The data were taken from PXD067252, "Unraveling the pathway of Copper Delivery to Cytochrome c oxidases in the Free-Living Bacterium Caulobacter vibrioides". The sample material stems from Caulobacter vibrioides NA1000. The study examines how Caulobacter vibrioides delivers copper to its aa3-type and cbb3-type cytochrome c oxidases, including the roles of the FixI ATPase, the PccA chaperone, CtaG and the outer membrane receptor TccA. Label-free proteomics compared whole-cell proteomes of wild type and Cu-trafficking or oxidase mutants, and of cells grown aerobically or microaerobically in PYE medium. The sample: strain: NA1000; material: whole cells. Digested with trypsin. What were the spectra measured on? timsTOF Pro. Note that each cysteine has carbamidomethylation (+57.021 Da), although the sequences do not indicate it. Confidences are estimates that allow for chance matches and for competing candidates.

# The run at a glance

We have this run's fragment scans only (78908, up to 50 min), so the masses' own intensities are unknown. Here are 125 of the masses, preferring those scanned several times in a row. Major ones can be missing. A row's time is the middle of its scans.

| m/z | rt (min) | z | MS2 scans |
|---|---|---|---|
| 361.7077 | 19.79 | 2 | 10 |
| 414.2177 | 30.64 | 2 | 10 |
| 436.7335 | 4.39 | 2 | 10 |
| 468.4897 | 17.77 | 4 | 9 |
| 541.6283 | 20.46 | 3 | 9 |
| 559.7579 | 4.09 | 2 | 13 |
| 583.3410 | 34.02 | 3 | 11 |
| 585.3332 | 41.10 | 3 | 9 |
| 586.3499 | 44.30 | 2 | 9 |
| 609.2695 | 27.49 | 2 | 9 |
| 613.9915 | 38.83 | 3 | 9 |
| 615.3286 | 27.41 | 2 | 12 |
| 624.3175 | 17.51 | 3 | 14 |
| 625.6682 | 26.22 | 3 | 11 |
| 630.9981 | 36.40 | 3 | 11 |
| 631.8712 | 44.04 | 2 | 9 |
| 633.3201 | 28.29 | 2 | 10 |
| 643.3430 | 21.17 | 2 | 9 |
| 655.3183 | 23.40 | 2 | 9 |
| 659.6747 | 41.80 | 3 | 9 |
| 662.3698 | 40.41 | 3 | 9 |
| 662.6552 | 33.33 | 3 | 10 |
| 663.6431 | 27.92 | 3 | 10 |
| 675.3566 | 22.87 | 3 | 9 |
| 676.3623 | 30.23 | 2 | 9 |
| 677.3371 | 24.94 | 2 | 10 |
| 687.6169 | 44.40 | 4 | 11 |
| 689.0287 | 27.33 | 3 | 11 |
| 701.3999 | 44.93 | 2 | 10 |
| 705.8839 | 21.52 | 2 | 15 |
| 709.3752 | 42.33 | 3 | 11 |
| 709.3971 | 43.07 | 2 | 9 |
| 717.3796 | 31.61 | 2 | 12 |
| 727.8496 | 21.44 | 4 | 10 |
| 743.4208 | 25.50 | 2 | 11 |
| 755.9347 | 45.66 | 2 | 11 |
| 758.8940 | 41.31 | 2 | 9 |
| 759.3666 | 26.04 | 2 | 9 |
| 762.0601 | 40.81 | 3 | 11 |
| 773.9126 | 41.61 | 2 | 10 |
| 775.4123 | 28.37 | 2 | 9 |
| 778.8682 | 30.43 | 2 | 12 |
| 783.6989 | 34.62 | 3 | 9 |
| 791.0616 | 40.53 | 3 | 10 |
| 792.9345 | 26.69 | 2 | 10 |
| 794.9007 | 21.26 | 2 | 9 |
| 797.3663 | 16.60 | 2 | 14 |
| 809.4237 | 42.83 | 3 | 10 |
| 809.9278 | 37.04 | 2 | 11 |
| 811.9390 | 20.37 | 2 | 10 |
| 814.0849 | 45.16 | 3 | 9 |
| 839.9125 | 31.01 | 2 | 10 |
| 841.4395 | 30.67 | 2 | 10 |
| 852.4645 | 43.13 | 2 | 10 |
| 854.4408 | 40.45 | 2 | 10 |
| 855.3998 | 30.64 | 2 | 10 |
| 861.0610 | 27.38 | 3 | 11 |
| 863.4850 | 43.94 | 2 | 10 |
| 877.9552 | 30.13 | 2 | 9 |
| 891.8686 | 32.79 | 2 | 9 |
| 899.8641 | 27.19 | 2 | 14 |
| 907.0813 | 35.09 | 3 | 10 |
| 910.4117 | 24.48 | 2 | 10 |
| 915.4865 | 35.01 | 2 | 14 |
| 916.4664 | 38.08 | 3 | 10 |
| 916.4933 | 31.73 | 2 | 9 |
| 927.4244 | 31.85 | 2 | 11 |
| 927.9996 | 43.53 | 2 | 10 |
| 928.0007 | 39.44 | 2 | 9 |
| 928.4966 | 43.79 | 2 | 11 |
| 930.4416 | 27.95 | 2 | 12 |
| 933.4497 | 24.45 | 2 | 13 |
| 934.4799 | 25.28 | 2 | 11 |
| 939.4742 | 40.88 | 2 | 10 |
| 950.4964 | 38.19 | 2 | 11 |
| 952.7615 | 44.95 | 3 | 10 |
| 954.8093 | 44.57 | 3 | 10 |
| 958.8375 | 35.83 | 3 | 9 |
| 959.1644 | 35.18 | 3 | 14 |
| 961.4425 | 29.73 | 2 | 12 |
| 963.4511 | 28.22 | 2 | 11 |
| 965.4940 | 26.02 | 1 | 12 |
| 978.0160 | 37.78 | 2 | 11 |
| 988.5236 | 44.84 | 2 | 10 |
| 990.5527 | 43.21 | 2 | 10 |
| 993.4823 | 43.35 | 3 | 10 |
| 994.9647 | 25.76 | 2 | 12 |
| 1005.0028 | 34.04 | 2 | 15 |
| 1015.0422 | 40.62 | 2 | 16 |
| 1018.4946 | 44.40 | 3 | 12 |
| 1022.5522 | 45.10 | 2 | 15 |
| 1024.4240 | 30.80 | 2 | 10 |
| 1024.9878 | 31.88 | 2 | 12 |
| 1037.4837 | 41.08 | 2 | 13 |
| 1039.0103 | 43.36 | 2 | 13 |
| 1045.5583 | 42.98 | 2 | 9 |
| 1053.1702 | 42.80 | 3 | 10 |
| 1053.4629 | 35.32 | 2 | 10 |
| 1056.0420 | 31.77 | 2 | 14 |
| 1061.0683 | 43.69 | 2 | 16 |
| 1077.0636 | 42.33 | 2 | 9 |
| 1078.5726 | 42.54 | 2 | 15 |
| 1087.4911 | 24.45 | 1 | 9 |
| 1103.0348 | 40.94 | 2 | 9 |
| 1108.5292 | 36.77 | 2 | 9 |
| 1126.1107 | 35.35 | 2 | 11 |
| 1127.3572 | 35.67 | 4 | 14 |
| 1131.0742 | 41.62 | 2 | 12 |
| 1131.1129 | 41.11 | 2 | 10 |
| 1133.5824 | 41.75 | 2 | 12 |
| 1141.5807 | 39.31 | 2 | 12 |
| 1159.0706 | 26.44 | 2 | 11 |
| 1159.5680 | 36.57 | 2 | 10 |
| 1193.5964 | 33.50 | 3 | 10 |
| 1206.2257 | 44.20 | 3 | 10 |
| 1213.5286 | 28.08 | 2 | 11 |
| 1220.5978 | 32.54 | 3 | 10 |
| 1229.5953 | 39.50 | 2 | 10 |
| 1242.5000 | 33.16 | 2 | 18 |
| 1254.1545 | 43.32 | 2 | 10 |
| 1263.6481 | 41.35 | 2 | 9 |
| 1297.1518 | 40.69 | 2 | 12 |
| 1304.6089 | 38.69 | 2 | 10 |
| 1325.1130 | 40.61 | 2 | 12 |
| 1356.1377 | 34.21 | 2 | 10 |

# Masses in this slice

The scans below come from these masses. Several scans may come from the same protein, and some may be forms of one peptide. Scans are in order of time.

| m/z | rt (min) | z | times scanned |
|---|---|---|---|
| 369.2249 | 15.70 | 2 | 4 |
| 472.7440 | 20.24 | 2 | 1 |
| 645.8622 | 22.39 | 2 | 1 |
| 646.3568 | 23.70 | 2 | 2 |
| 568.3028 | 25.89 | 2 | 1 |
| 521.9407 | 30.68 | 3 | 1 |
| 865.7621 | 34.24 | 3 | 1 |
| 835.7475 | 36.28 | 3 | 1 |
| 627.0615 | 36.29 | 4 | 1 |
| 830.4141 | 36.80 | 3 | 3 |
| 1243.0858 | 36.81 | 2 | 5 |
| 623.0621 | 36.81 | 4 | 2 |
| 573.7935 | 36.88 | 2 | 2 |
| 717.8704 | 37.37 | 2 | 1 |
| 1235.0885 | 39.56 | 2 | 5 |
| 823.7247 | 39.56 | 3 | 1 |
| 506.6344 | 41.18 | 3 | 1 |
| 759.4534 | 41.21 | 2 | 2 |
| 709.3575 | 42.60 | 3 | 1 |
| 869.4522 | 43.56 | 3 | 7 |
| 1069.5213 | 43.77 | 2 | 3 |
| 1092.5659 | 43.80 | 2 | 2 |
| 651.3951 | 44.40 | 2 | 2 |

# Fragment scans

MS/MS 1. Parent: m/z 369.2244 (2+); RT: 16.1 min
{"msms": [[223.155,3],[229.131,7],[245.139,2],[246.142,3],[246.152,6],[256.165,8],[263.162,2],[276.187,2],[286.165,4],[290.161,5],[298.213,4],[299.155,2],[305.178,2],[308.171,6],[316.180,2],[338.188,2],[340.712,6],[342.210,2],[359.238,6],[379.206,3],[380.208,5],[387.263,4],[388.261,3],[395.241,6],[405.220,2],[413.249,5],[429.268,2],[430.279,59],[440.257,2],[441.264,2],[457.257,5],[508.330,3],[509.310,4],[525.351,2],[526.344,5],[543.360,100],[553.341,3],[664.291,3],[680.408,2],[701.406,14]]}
Putative peptide: GHLAIAR 0.99
Assigned peaks: 229.131 = y2-NH3 | 246.152 = y2 | 256.165 = internal AIA | 290.161 = b3-H2O | 298.213 = internal LAI | 308.171 = b3 | 340.712 = y6++ | 342.210 = y3-NH3 | 359.238 = y3 | 379.206 = b4 | 413.249 = y4-NH3 | 430.279 = y4 | 543.360 = y5 | 680.408 = y6

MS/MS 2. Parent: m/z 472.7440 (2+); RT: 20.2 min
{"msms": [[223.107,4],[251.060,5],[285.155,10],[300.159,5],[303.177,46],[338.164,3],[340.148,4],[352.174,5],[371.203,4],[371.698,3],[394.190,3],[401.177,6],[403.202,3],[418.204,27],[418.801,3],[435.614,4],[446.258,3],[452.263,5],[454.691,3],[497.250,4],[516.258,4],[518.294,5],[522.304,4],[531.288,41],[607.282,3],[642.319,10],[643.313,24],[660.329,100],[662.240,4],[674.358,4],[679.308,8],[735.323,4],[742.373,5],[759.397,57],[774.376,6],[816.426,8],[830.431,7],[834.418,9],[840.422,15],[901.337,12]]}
Putative peptide: NAVELDGAR 0.99
Assigned peaks: 285.155 = b3 | 303.177 = y3 | 401.177 = y4-NH3 | 418.204 = y4 | 531.288 = y5 | 660.329 = y6 | 742.373 = y7-NH3 | 759.397 = y7 | 830.431 = y8

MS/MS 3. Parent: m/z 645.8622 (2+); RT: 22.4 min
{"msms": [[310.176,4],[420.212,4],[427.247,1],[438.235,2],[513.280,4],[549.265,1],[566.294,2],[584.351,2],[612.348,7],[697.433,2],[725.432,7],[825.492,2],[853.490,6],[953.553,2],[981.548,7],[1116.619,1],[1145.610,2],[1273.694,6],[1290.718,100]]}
Putative peptide: RVQEVLQQYK 0.99
Assigned peaks: 310.176 = y2 | 427.247 = b7++ | 438.235 = y3 | 513.280 = b4 | 549.265 = y4-NH3 | 566.294 = y4 | 584.351 = a5 | 612.348 = b5 | 697.433 = a6 | 725.432 = b6 | 825.492 = a7 | 853.490 = b7 | 953.553 = a8 | 981.548 = b8 | 1290.718 = p

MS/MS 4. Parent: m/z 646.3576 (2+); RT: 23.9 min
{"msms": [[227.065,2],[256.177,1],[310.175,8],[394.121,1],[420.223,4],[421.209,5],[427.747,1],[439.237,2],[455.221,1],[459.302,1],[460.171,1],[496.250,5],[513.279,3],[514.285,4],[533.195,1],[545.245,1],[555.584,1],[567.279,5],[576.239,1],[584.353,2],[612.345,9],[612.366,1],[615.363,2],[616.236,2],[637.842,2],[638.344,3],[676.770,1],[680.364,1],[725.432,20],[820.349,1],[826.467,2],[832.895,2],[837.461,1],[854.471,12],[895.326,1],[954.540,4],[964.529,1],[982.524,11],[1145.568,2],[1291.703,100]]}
Relative to scan 3, this peptide measures about 0.99 Da heavier. Recurring here: scan 3's b4, b5, b6 and y2. Moved by the same mass, divided by the ion's charge: scan 3's b7 to 854.471, b7++ to 427.747, b8 to 982.524, y4 to 567.279.
Putative peptide: RVQEVLQ[+0.9840]QYK 0.99
Assigned peaks: 256.177 = b2 | 310.175 = y2 | 420.223 = y3-H2O | 421.209 = y3-NH3 | 427.747 = b7++ | 496.250 = b4-NH3 | 513.279 = b4 | 567.279 = y4 | 584.353 = a5 | 612.345 = b5 | 637.842 = p-NH3++ | 638.344 = p-NH3++ isotope | 680.364 = y5 | 725.432 = b6 | 837.461 = b7-NH3 | 854.471 = b7 | 954.540 = a8 | 964.529 = b8-H2O | 982.524 = b8 | 1291.703 = p

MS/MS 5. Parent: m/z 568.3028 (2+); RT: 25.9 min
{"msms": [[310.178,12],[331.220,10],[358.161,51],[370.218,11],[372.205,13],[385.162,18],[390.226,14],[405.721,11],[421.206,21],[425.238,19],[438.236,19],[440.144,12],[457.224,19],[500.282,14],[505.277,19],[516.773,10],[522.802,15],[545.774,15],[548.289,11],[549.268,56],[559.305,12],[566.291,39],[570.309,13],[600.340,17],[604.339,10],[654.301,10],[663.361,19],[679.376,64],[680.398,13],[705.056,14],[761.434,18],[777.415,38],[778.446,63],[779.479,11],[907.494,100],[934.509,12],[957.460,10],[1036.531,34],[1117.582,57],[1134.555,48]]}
Against scan 3, the neutral mass is about 155.12 Da lighter. Recurring here: scan 3's y2, y3 and y4. Moved by the same mass: scan 3's b4 to 358.161 (b3 here), b5 to 457.224 (b4 here), b6 to 570.309 (b5 here).
Putative peptide: VQ[+0.9840]EVLQQYK 0.99
Assigned peaks: 310.178 = y2 | 358.161 = b3 | 421.206 = y3-NH3 | 438.236 = y3 | 457.224 = b4 | 549.268 = y4-NH3 | 559.305 = p-H2O++ | 566.291 = y4 | 570.309 = b5 | 679.376 = y5 | 761.434 = y6-NH3 | 778.446 = y6 | 907.494 = y7 | 1036.531 = y8

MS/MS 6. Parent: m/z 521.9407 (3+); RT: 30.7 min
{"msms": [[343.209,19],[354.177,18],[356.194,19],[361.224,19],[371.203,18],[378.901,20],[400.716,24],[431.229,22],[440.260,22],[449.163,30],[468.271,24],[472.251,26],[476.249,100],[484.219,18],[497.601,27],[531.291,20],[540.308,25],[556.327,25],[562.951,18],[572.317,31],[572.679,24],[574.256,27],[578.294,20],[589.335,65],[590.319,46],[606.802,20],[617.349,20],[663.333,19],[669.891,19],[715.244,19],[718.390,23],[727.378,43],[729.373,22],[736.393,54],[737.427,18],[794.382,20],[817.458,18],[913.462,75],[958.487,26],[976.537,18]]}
Putative peptide: KQNLQDTFLN[+0.9840]SVR 0.99
Assigned peaks: 343.209 = a3 | 354.177 = b3-NH3 | 356.194 = internal QNL | 361.224 = y3 | 371.203 = b3 | 476.249 = y4 | 572.317 = y5-NH3 | 589.335 = y5 | 718.390 = y6-H2O | 727.378 = b6 | 736.393 = y6 | 958.487 = b8-NH3

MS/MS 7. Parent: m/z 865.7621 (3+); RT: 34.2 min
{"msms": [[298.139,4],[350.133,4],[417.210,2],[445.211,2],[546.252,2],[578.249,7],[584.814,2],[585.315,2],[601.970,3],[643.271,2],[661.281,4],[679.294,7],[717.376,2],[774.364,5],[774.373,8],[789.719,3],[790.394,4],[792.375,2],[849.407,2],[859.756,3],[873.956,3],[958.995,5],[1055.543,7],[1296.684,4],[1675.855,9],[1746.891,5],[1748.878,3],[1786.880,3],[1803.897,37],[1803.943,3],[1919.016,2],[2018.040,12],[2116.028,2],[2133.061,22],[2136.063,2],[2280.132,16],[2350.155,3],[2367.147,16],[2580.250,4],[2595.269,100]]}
Putative peptide: DLSFDTIGAANGHGALPHYRPTER 0.99
Assigned peaks: 298.139 = b3-H2O | 350.133 = internal SFD | 445.211 = b4-H2O | 578.249 = b5 | 584.814 = y9++ | 585.315 = y9++ isotope | 661.281 = b6-H2O | 679.294 = b6 | 717.376 = y12++ | 774.364 = b7-H2O | 792.375 = b7 | 849.407 = b8 | 859.756 = p-H2O+++ | 873.956 = y16++ | 958.995 = y18++ | 1055.543 = y8 | 1296.684 = y11 | 1675.855 = y15 | 1746.891 = y16 | 1786.880 = y17-NH3 | 1803.897 = y17 | 2018.040 = y19 | 2116.028 = y20-NH3 | 2133.061 = y20 | 2280.132 = y21 | 2350.155 = y22-NH3 | 2367.147 = y22 | 2595.269 = p

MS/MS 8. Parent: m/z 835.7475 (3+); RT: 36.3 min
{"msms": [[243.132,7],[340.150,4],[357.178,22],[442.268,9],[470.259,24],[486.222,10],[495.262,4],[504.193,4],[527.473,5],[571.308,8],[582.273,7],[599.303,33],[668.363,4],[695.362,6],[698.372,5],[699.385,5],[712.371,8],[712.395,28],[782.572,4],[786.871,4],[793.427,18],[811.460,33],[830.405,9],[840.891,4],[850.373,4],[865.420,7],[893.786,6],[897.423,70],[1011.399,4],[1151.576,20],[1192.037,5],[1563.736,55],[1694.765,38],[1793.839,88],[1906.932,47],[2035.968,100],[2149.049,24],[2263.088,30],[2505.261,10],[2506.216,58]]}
Putative peptide: IENLEIVMPAEDVPGGERPM[+15.9949]HR 0.90
Assigned peaks: 243.132 = b2 | 340.150 = b3-NH3 | 357.178 = b3 | 442.268 = a4 | 470.259 = b4 | 486.222 = internal ENLE | 571.308 = a5 | 582.273 = b5-NH3 | 599.303 = b5 | 695.362 = b6-NH3 | 712.371 = y5 | 712.395 = b6 | 811.460 = b7 | 865.420 = y16-CH4SO++ | 897.423 = y16++ | 1151.576 = y10 | 1563.736 = y14 | 1694.765 = y15 | 1793.839 = b17 | 1906.932 = y17 | 2035.968 = y18 | 2149.049 = y19 | 2263.088 = y20

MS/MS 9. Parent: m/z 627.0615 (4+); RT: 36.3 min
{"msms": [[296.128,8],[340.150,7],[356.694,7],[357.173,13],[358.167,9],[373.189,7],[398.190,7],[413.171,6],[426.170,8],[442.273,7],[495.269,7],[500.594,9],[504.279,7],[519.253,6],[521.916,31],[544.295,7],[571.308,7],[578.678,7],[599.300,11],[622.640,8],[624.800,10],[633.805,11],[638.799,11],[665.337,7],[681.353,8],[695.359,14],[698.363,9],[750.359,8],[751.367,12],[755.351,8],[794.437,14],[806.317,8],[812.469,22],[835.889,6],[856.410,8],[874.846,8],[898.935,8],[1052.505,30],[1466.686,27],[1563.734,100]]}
Same neutral mass as scan 8, at another charge and at about the same time. Shared peaks include that scan's b3, b5 and y14.
Putative peptide: IENLEIVMPAEDVPGGERPM[+15.9949]HR 0.90
Assigned peaks: 340.150 = b3-NH3 | 356.694 = y5++ | 357.173 = b3 | 521.916 = y14+++ | 571.308 = a5 | 599.300 = b5 | 624.800 = y11-H2O++ | 633.805 = y11++ | 695.359 = b6-NH3 | 794.437 = b7-NH3 | 1052.505 = y9 | 1466.686 = y13 | 1563.734 = y14

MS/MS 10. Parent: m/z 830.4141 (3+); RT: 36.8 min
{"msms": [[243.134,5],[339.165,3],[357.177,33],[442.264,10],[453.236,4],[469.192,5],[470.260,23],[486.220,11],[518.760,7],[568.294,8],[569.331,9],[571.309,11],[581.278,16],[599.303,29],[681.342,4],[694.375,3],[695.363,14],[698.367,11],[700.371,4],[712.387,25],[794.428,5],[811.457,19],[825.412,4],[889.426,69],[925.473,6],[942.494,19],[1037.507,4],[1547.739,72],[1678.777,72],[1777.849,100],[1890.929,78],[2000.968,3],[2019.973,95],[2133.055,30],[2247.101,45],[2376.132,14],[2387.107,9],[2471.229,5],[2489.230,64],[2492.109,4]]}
Compared with scan 9, this peptide measures about 16.00 Da lighter. The peaks in common include scan 9's b3 and b5. Moved by the same mass: scan 9's y14 to 1547.739.
Putative peptide: IENLEIVMPAEDVPGGERPMHR 0.99
Assigned peaks: 243.134 = b2 | 339.165 = b3-H2O | 357.177 = b3 | 442.264 = a4 | 453.236 = b4-NH3 | 470.260 = b4 | 486.220 = internal ENLE | 518.760 = y9++ | 568.294 = y10++ | 571.309 = a5 | 599.303 = b5 | 694.375 = b6-H2O | 695.363 = b6-NH3 | 712.387 = b6 | 794.428 = b7-NH3 | 811.457 = b7 | 825.412 = y6 | 889.426 = y16++ | 925.473 = b8-NH3 | 942.494 = b8 | 1547.739 = y14 | 1678.777 = y15 | 1777.849 = y16 | 1890.929 = y17 | 2019.973 = y18 | 2133.055 = y19 | 2247.101 = y20 | 2376.132 = y21 | 2489.230 = p

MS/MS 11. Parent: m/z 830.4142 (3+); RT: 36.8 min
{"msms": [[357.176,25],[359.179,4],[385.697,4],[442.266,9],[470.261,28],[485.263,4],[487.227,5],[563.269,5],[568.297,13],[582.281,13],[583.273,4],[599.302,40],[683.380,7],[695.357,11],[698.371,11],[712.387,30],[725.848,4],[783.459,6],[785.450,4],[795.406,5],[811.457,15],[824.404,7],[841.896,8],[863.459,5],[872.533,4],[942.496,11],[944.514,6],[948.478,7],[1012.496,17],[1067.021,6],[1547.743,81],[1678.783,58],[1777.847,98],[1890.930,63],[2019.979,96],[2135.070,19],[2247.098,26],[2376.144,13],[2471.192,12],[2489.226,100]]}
Same precursor as scan 10 and at about the same time. Shared peaks include that scan's y10++, y14, y15, y16, y17, y18, y20 and y21.
Putative peptide: IENLEIVMPAEDVPGGERPMHR 0.90
Assigned peaks: 357.176 = b3 | 442.266 = a4 | 470.261 = b4 | 568.297 = y10++ | 582.281 = b5-NH3 | 599.302 = b5 | 695.357 = b6-NH3 | 712.387 = b6 | 725.848 = y13++ | 783.459 = a7 | 811.457 = b7 | 824.404 = p-H2O+++ | 942.496 = b8 | 1067.021 = y19++ | 1547.743 = y14 | 1678.783 = y15 | 1777.847 = y16 | 1890.930 = y17 | 2019.979 = y18 | 2247.098 = y20 | 2376.144 = y21 | 2489.226 = p

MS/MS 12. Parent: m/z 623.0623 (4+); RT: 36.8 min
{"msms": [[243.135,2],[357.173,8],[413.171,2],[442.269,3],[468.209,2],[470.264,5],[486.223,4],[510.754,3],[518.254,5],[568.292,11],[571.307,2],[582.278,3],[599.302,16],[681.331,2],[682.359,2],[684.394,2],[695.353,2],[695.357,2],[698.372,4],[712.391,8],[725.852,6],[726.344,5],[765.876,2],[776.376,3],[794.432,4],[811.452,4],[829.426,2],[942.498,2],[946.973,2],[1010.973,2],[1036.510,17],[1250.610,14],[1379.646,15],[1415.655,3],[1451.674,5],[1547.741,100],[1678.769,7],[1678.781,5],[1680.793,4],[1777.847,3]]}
Same neutral mass as scan 10, at another charge and at about the same time. Shared peaks include scan 10's b5, b6, b7, b8, y10++, y14, y15 and y16.
Putative peptide: IENLEIVMPAEDVPGGERPMHR 0.99
Assigned peaks: 243.135 = b2 | 357.173 = b3 | 442.269 = a4 | 470.264 = b4 | 486.223 = internal ENLE | 568.292 = y10++ | 571.307 = a5 | 582.278 = b5-NH3 | 599.302 = b5 | 681.331 = y12-H2O++ | 684.394 = a6 | 695.357 = b6-NH3 | 712.391 = b6 | 725.852 = y13++ | 794.432 = b7-NH3 | 811.452 = b7 | 942.498 = b8 | 1036.510 = y9 | 1250.610 = y11 | 1379.646 = y12 | 1547.741 = y14 | 1678.781 = y15 | 1777.847 = y16

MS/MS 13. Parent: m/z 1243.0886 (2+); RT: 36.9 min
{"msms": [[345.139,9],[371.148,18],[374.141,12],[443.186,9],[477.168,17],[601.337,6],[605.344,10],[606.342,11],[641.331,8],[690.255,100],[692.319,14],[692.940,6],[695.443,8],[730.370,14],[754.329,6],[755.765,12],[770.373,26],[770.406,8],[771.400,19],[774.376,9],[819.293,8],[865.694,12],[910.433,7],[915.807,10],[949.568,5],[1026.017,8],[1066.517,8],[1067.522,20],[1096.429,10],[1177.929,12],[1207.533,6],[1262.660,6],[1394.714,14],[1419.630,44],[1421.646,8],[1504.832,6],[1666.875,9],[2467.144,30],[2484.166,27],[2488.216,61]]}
Putative peptide: HAISTIM[+15.9949]PAQPVQLYEPSADADD 0.90
Assigned peaks: 345.139 = internal SADA | 601.337 = internal PVQLY | 605.344 = b6-H2O | 690.255 = y7 | 770.373 = b7 | 819.293 = y8 | 1026.017 = b19++ | 1066.517 = b10 | 1262.660 = b12 | 1419.630 = y13 | 1666.875 = b15

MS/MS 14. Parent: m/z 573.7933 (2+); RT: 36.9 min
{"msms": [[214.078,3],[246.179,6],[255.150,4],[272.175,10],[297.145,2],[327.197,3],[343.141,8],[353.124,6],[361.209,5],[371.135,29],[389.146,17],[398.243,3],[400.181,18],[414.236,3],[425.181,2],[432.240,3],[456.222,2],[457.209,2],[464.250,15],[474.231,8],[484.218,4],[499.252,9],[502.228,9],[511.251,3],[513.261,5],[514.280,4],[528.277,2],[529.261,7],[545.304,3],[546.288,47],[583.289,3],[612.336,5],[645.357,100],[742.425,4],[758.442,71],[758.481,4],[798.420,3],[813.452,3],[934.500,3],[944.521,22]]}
Putative peptide: unassigned

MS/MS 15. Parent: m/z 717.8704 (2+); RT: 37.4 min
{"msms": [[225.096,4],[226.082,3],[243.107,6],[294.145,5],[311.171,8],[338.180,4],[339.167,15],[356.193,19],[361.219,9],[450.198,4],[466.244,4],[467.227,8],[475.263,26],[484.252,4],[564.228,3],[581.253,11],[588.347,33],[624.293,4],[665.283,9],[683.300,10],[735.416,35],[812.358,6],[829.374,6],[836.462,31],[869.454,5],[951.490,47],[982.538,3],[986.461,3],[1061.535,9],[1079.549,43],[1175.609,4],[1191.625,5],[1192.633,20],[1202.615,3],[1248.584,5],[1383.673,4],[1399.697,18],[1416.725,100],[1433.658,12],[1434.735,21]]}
Putative peptide: QNLQDTFLNSVR 0.99
Assigned peaks: 225.096 = b2-H2O | 226.082 = b2-NH3 | 243.107 = b2 | 338.180 = b3-H2O | 339.167 = b3-NH3 | 356.193 = b3 | 361.219 = y3 | 466.244 = b4-H2O | 467.227 = b4-NH3 | 475.263 = y4 | 484.252 = b4 | 588.347 = y5 | 683.300 = b6-NH3 | 735.416 = y6 | 836.462 = y7 | 951.490 = y8 | 1061.535 = y9-H2O | 1079.549 = y9 | 1175.609 = y10-NH3 | 1192.633 = y10 | 1434.735 = p

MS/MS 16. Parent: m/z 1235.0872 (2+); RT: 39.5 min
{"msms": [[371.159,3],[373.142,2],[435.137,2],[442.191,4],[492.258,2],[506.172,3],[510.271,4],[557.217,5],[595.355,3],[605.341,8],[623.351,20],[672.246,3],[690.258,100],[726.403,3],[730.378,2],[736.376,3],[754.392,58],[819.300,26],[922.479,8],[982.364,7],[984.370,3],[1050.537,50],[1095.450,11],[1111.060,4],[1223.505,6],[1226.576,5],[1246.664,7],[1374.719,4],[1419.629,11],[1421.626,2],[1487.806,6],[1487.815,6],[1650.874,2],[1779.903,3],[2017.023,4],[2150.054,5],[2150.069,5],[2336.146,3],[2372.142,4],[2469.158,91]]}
Against scan 13, the neutral mass is about 16.00 Da lighter. Shared peaks include scan 13's y7, y8 and y13. Moved by the same mass: that scan's b10 to 1050.537, b12 to 1246.664, b15 to 1650.874.
Putative peptide: HAISTIMPAQPVQLYEPSADADD 0.99
Assigned peaks: 371.159 = internal PSAD | 435.137 = y4 | 442.191 = internal PSADA | 492.258 = b5-H2O | 506.172 = y5 | 510.271 = b5 | 557.217 = internal PSADAD | 595.355 = a6 | 605.341 = b6-H2O | 623.351 = b6 | 672.246 = y7-H2O | 690.258 = y7 | 730.378 = internal PVQLYE | 736.376 = b7-H2O | 754.392 = b7 | 819.300 = y8 | 922.479 = b9 | 982.364 = y9 | 1050.537 = b10 | 1095.450 = y10 | 1111.060 = b21++ | 1223.505 = y11 | 1226.576 = p-NH3++ | 1246.664 = b12 | 1374.719 = b13 | 1419.629 = y13 | 1487.806 = b14 | 1650.874 = b15 | 1779.903 = b16 | 2017.023 = b19-H2O | 2150.054 = b20 | 2336.146 = b22 | 2469.158 = p

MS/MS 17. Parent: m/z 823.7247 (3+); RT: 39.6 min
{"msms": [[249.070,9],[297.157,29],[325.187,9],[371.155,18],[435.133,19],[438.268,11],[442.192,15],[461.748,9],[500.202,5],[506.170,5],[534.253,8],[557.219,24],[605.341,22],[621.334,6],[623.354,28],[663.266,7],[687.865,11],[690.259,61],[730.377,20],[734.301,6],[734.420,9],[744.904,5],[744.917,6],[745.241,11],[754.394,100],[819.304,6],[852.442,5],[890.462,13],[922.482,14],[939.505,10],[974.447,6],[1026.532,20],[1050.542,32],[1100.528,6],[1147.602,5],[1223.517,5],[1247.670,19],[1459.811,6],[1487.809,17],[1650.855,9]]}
The same neutral mass as scan 16, at another charge and at about the same time. Recurring here: scan 16's b10, b14, b15, y4, y5, y7, y8 and y11.
Putative peptide: HAISTIMPAQPVQLYEPSADADD 0.99
Assigned peaks: 249.070 = y2 | 297.157 = internal PAQ | 325.187 = internal QPV | 371.155 = internal PSAD | 435.133 = y4 | 442.192 = internal PSADA | 461.748 = b9++ | 506.170 = y5 | 557.219 = internal PSADAD | 605.341 = b6-H2O | 621.334 = internal PAQPVQ | 623.354 = b6 | 687.865 = b13++ | 690.259 = y7 | 730.377 = internal PVQLYE | 754.394 = b7 | 819.304 = y8 | 890.462 = b16++ | 922.482 = b9 | 1050.542 = b10 | 1147.602 = b11 | 1223.517 = y11 | 1459.811 = a14 | 1487.809 = b14 | 1650.855 = b15

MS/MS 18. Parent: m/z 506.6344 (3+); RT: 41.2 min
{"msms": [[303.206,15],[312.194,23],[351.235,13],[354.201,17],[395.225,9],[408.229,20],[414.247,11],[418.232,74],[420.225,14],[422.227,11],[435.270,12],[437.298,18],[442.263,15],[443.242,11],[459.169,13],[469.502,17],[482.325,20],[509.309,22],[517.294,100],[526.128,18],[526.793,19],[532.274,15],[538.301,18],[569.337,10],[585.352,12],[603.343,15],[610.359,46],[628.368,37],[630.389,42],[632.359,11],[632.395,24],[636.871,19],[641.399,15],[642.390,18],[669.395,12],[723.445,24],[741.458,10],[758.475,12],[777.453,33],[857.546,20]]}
Putative peptide: SKTPLTIFLVN[+0.9840]GVK 0.99
Assigned peaks: 303.206 = y3 | 312.194 = internal TPL | 418.232 = y4 | 509.309 = b5-H2O | 517.294 = y5 | 610.359 = b6-H2O | 628.368 = b6 | 630.389 = y6 | 636.871 = b12++ | 723.445 = b7-H2O | 741.458 = b7 | 777.453 = y7

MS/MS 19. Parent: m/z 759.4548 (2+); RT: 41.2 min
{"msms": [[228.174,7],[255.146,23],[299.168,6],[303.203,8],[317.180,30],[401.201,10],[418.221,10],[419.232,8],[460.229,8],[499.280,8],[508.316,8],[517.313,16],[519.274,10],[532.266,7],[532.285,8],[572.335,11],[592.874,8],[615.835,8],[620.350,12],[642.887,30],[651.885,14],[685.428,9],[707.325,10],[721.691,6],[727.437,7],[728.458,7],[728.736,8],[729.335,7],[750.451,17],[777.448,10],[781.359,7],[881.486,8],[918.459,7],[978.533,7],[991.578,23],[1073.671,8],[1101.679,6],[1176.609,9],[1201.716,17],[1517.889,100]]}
Putative peptide: SKTPLTIFLVN[+0.9840]GVK 0.80; alternatively none of these 0.20
Assigned peaks: 299.168 = b3-H2O | 303.203 = y3 | 317.180 = b3 | 401.201 = y4-NH3 | 651.885 = y12++ | 685.428 = internal PLTIFL | 777.448 = y7 | 991.578 = y9 | 1201.716 = y11 | 1517.889 = p

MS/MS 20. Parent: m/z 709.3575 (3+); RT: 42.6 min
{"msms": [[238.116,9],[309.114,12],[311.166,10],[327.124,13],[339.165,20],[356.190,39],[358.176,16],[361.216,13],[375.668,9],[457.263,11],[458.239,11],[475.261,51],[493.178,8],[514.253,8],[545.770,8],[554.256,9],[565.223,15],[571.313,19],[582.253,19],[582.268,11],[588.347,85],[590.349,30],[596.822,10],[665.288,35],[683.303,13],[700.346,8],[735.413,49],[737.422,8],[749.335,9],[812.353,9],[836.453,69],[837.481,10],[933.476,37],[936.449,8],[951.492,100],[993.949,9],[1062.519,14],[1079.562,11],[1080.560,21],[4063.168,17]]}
Compared with scan 15, this peptide measures about 691.32 Da heavier. Shared peaks include that scan's y3, y4, y5, y6, y7, y8 and y9.
Putative peptide: M[+15.9949]SAEKKQN[+0.9840]LQDTFLNSVR 0.60; alternatively M[+15.9949]SAEKKQ[+0.9840]NLQDTFLNSVR 0.20; alternatively M[+15.9949]SAEKKQNLQDTFLNSVR isolated at M+1 0.10
Assigned peaks, taking the likeliest candidate: 361.216 = y3 | 458.239 = y4-NH3 | 475.261 = y4 | 571.313 = y5-NH3 | 588.347 = y5 | 596.822 = y10++ | 735.413 = y6 | 836.453 = y7 | 933.476 = y8-H2O | 951.492 = y8 | 1062.519 = y9-NH3 | 1079.562 = y9

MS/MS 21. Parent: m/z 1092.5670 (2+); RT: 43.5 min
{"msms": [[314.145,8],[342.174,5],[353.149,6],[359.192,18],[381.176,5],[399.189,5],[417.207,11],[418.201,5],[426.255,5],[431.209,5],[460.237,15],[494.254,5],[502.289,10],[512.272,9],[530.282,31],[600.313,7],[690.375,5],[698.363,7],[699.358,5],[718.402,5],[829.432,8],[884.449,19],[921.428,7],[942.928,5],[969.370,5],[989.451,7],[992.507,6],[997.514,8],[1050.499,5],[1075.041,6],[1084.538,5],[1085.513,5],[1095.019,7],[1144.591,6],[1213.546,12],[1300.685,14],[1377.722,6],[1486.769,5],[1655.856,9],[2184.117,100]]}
Putative peptide: VTTDLPAWLGNQVSLETPDK 0.90
Assigned peaks: 342.174 = internal NQV | 359.192 = y3 | 399.189 = b4-H2O | 460.237 = y4 | 502.289 = a5 | 512.272 = b5-H2O | 530.282 = b5 | 698.363 = b7 | 884.449 = b8 | 992.507 = y18++ | 1300.685 = y12 | 1377.722 = b13-H2O | 1486.769 = y13 | 2184.117 = p

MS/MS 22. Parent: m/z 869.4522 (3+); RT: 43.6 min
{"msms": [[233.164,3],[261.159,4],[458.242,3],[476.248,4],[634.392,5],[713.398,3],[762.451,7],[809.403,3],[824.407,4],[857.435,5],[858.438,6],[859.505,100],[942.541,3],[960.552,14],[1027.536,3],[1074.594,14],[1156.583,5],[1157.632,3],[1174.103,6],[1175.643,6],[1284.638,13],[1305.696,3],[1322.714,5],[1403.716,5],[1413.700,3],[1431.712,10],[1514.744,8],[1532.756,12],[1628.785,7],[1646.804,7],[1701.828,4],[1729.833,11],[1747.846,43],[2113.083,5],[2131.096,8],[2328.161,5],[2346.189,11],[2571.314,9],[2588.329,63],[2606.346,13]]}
Putative peptide: FLSQPFHVAEQFTNTPGAFVQLK 0.99
Assigned peaks: 233.164 = a2 | 261.159 = b2 | 458.242 = b4-H2O | 476.248 = b4 | 634.392 = y5 | 762.451 = y7 | 857.435 = b7 | 859.505 = y8 | 942.541 = y9-H2O | 960.552 = y9 | 1027.536 = b9 | 1074.594 = y10 | 1156.583 = b10 | 1157.632 = y11-H2O | 1175.643 = y11 | 1284.638 = b11 | 1305.696 = y12-NH3 | 1322.714 = y12 | 1403.716 = a12 | 1413.700 = b12-H2O | 1431.712 = b12 | 1514.744 = b13-H2O | 1532.756 = b13 | 1628.785 = b14-H2O | 1646.804 = b14 | 1729.833 = b15-H2O | 1747.846 = b15 | 2113.083 = y19-H2O | 2131.096 = y19 | 2328.161 = y21-H2O | 2346.189 = y21 | 2606.346 = p

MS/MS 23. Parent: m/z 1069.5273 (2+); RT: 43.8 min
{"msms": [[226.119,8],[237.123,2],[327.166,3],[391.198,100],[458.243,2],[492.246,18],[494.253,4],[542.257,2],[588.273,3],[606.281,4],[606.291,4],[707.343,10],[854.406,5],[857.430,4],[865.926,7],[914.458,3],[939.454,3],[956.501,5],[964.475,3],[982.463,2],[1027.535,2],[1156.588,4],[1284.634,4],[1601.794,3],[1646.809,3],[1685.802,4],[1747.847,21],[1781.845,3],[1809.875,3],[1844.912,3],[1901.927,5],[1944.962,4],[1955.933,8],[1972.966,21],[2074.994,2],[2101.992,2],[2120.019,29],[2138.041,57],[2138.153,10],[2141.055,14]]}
Compared with scan 22, this peptide measures about 468.29 Da lighter. Shared peaks include that scan's b7, b9, b10, b11, b14 and b15. Moved by the same mass: scan 22's y9 to 492.246 (y5 here), y10 to 606.291 (y6 here), y11 to 707.343 (y7 here), y12 to 854.406 (y8 here).
Putative peptide: FLSQPFHVAEQFTNTPGAF 0.99
Assigned peaks: 226.119 = internal QP | 237.123 = y2 | 327.166 = internal TPGA | 391.198 = y4 | 458.243 = b4-H2O | 492.246 = y5 | 588.273 = y6-H2O | 606.291 = y6 | 707.343 = y7 | 854.406 = y8 | 857.430 = b7 | 865.926 = b15-NH3++ | 939.454 = y17++ | 956.501 = b8 | 982.463 = y9 | 1027.535 = b9 | 1156.588 = b10 | 1284.634 = b11 | 1646.809 = b14 | 1747.847 = b15 | 1844.912 = b16 | 1901.927 = b17 | 1944.962 = a18 | 1955.933 = b18-NH3 | 1972.966 = b18 | 2138.041 = p

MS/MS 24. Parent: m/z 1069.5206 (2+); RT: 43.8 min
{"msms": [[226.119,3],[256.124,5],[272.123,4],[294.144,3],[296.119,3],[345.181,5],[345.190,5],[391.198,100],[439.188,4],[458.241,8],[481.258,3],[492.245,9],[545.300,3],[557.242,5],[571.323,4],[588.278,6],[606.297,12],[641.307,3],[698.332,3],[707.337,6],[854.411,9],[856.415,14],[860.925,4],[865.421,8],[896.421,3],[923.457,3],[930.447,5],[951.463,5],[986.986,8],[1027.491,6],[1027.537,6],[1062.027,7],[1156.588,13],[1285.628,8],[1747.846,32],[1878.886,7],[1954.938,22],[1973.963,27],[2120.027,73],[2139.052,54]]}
The same precursor as scan 23 and at about the same time. The peaks in common include scan 23's b9, b10, b15, y4, y5, y7 and y8.
Putative peptide: FLSQPFHVAEQFTNTPGAF 0.99
Assigned peaks: 226.119 = internal QP | 294.144 = y3 | 391.198 = y4 | 458.241 = b4-H2O | 481.258 = internal PFHV | 492.245 = y5 | 588.278 = y6-H2O | 707.337 = y7 | 854.411 = y8 | 865.421 = b15-H2O++ | 930.447 = y17-H2O++ | 951.463 = b17++ | 986.986 = b18++ | 1027.537 = b9 | 1156.588 = b10 | 1747.846 = b15 | 1954.938 = b18-H2O

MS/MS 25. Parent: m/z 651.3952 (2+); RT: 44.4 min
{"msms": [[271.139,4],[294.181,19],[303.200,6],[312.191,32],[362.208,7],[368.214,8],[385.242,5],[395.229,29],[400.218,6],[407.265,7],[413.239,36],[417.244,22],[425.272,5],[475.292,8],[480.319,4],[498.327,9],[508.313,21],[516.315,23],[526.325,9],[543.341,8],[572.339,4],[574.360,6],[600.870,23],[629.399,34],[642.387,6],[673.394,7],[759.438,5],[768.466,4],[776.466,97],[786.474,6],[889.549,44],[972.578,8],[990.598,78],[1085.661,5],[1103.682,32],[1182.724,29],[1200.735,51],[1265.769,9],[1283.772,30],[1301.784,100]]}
Putative peptide: TPLTIFLVNGVK 0.99
Assigned peaks: 271.139 = internal VNG | 294.181 = b3-H2O | 303.200 = y3 | 312.191 = b3 | 362.208 = internal TIF | 385.242 = a4 | 395.229 = b4-H2O | 400.218 = y4-NH3 | 413.239 = b4 | 417.244 = y4 | 425.272 = internal PLTI | 475.292 = internal LTIF | 498.327 = a5 | 508.313 = b5-H2O | 516.315 = y5 | 526.325 = b5 | 543.341 = y10-H2O++ | 600.870 = y11++ | 629.399 = y6 | 642.387 = p-H2O++ | 673.394 = b6 | 759.438 = y7-NH3 | 768.466 = b7-H2O | 776.466 = y7 | 786.474 = b7 | 889.549 = y8 | 972.578 = y9-H2O | 990.598 = y9 | 1085.661 = y10-H2O | 1103.682 = y10 | 1182.724 = y11-H2O | 1200.735 = y11 | 1301.784 = p

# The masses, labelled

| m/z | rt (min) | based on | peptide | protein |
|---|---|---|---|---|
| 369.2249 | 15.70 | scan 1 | GHLAIAR | Xaa-pro aminopeptidase (A0A0H3C8H0) |
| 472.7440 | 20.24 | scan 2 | NAVELDGAR | Xaa-pro aminopeptidase (A0A0H3C8H0) |
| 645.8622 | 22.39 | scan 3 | RVQEVLQQYK | atpD |
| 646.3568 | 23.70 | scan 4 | RVQEVLQ[+0.9840]QYK | atpD |
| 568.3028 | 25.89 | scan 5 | VQ[+0.9840]EVLQQYK | atpD |
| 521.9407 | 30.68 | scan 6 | KQNLQDTFLN[+0.9840]SVR | hfq |
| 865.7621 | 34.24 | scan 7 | DLSFDTIGAANGHGALPHYRPTER | Xaa-pro aminopeptidase (A0A0H3C8H0) |
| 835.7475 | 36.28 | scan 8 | IENLEIVMPAEDVPGGERPM[+15.9949]HR | Xaa-pro aminopeptidase (A0A0H3C8H0) |
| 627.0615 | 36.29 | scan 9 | IENLEIVMPAEDVPGGERPM[+15.9949]HR | Xaa-pro aminopeptidase (A0A0H3C8H0) |
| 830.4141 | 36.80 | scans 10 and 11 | IENLEIVMPAEDVPGGERPMHR | Xaa-pro aminopeptidase (A0A0H3C8H0) |
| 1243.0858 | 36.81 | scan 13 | HAISTIM[+15.9949]PAQPVQLYEPSADADD | hfq |
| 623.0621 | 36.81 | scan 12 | IENLEIVMPAEDVPGGERPMHR | Xaa-pro aminopeptidase (A0A0H3C8H0) |
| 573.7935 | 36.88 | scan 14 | no label | - |
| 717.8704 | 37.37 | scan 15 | QNLQDTFLNSVR | hfq |
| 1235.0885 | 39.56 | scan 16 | HAISTIMPAQPVQLYEPSADADD | hfq |
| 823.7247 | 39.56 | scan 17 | HAISTIMPAQPVQLYEPSADADD | hfq |
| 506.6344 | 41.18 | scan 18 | SKTPLTIFLVN[+0.9840]GVK | hfq |
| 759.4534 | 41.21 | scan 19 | SKTPLTIFLVN[+0.9840]GVK (uncertain) | hfq, if the peptide is right |
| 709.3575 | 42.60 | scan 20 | M[+15.9949]SAEKKQN[+0.9840]LQDTFLNSVR (uncertain) | hfq |
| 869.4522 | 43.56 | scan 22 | FLSQPFHVAEQFTNTPGAFVQLK | atpD |
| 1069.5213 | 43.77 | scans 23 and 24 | FLSQPFHVAEQFTNTPGAF | atpD |
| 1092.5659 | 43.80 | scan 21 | VTTDLPAWLGNQVSLETPDK | Xaa-pro aminopeptidase (A0A0H3C8H0) |
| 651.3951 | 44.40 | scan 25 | TPLTIFLVNGVK | hfq |

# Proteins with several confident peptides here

- Scans 1, 2, 7, 8, 9, 10, 11, 12 and 21: 5 peptides of Xaa-pro aminopeptidase (CCNA_01593, A0A0H3C8H0). These scans cover residues 244-263, 313-321, 368-391, 440-446 and 525-546 of its 603 residues.
- Scans 3, 4, 5, 22, 23 and 24: 4 peptides of ATP synthase subunit beta (atpD, Q9A2V9). These scans cover residues 435-444 and 475-497 of its 539 residues.
- Scans 6, 13, 15, 16, 17, 18, 20 and 25: 6 peptides of RNA-binding protein Hfq (hfq, B8GW92). These scans cover residues 1-18, 20-33 and 60-82 of its 82 residues. Scan 19 may belong here too.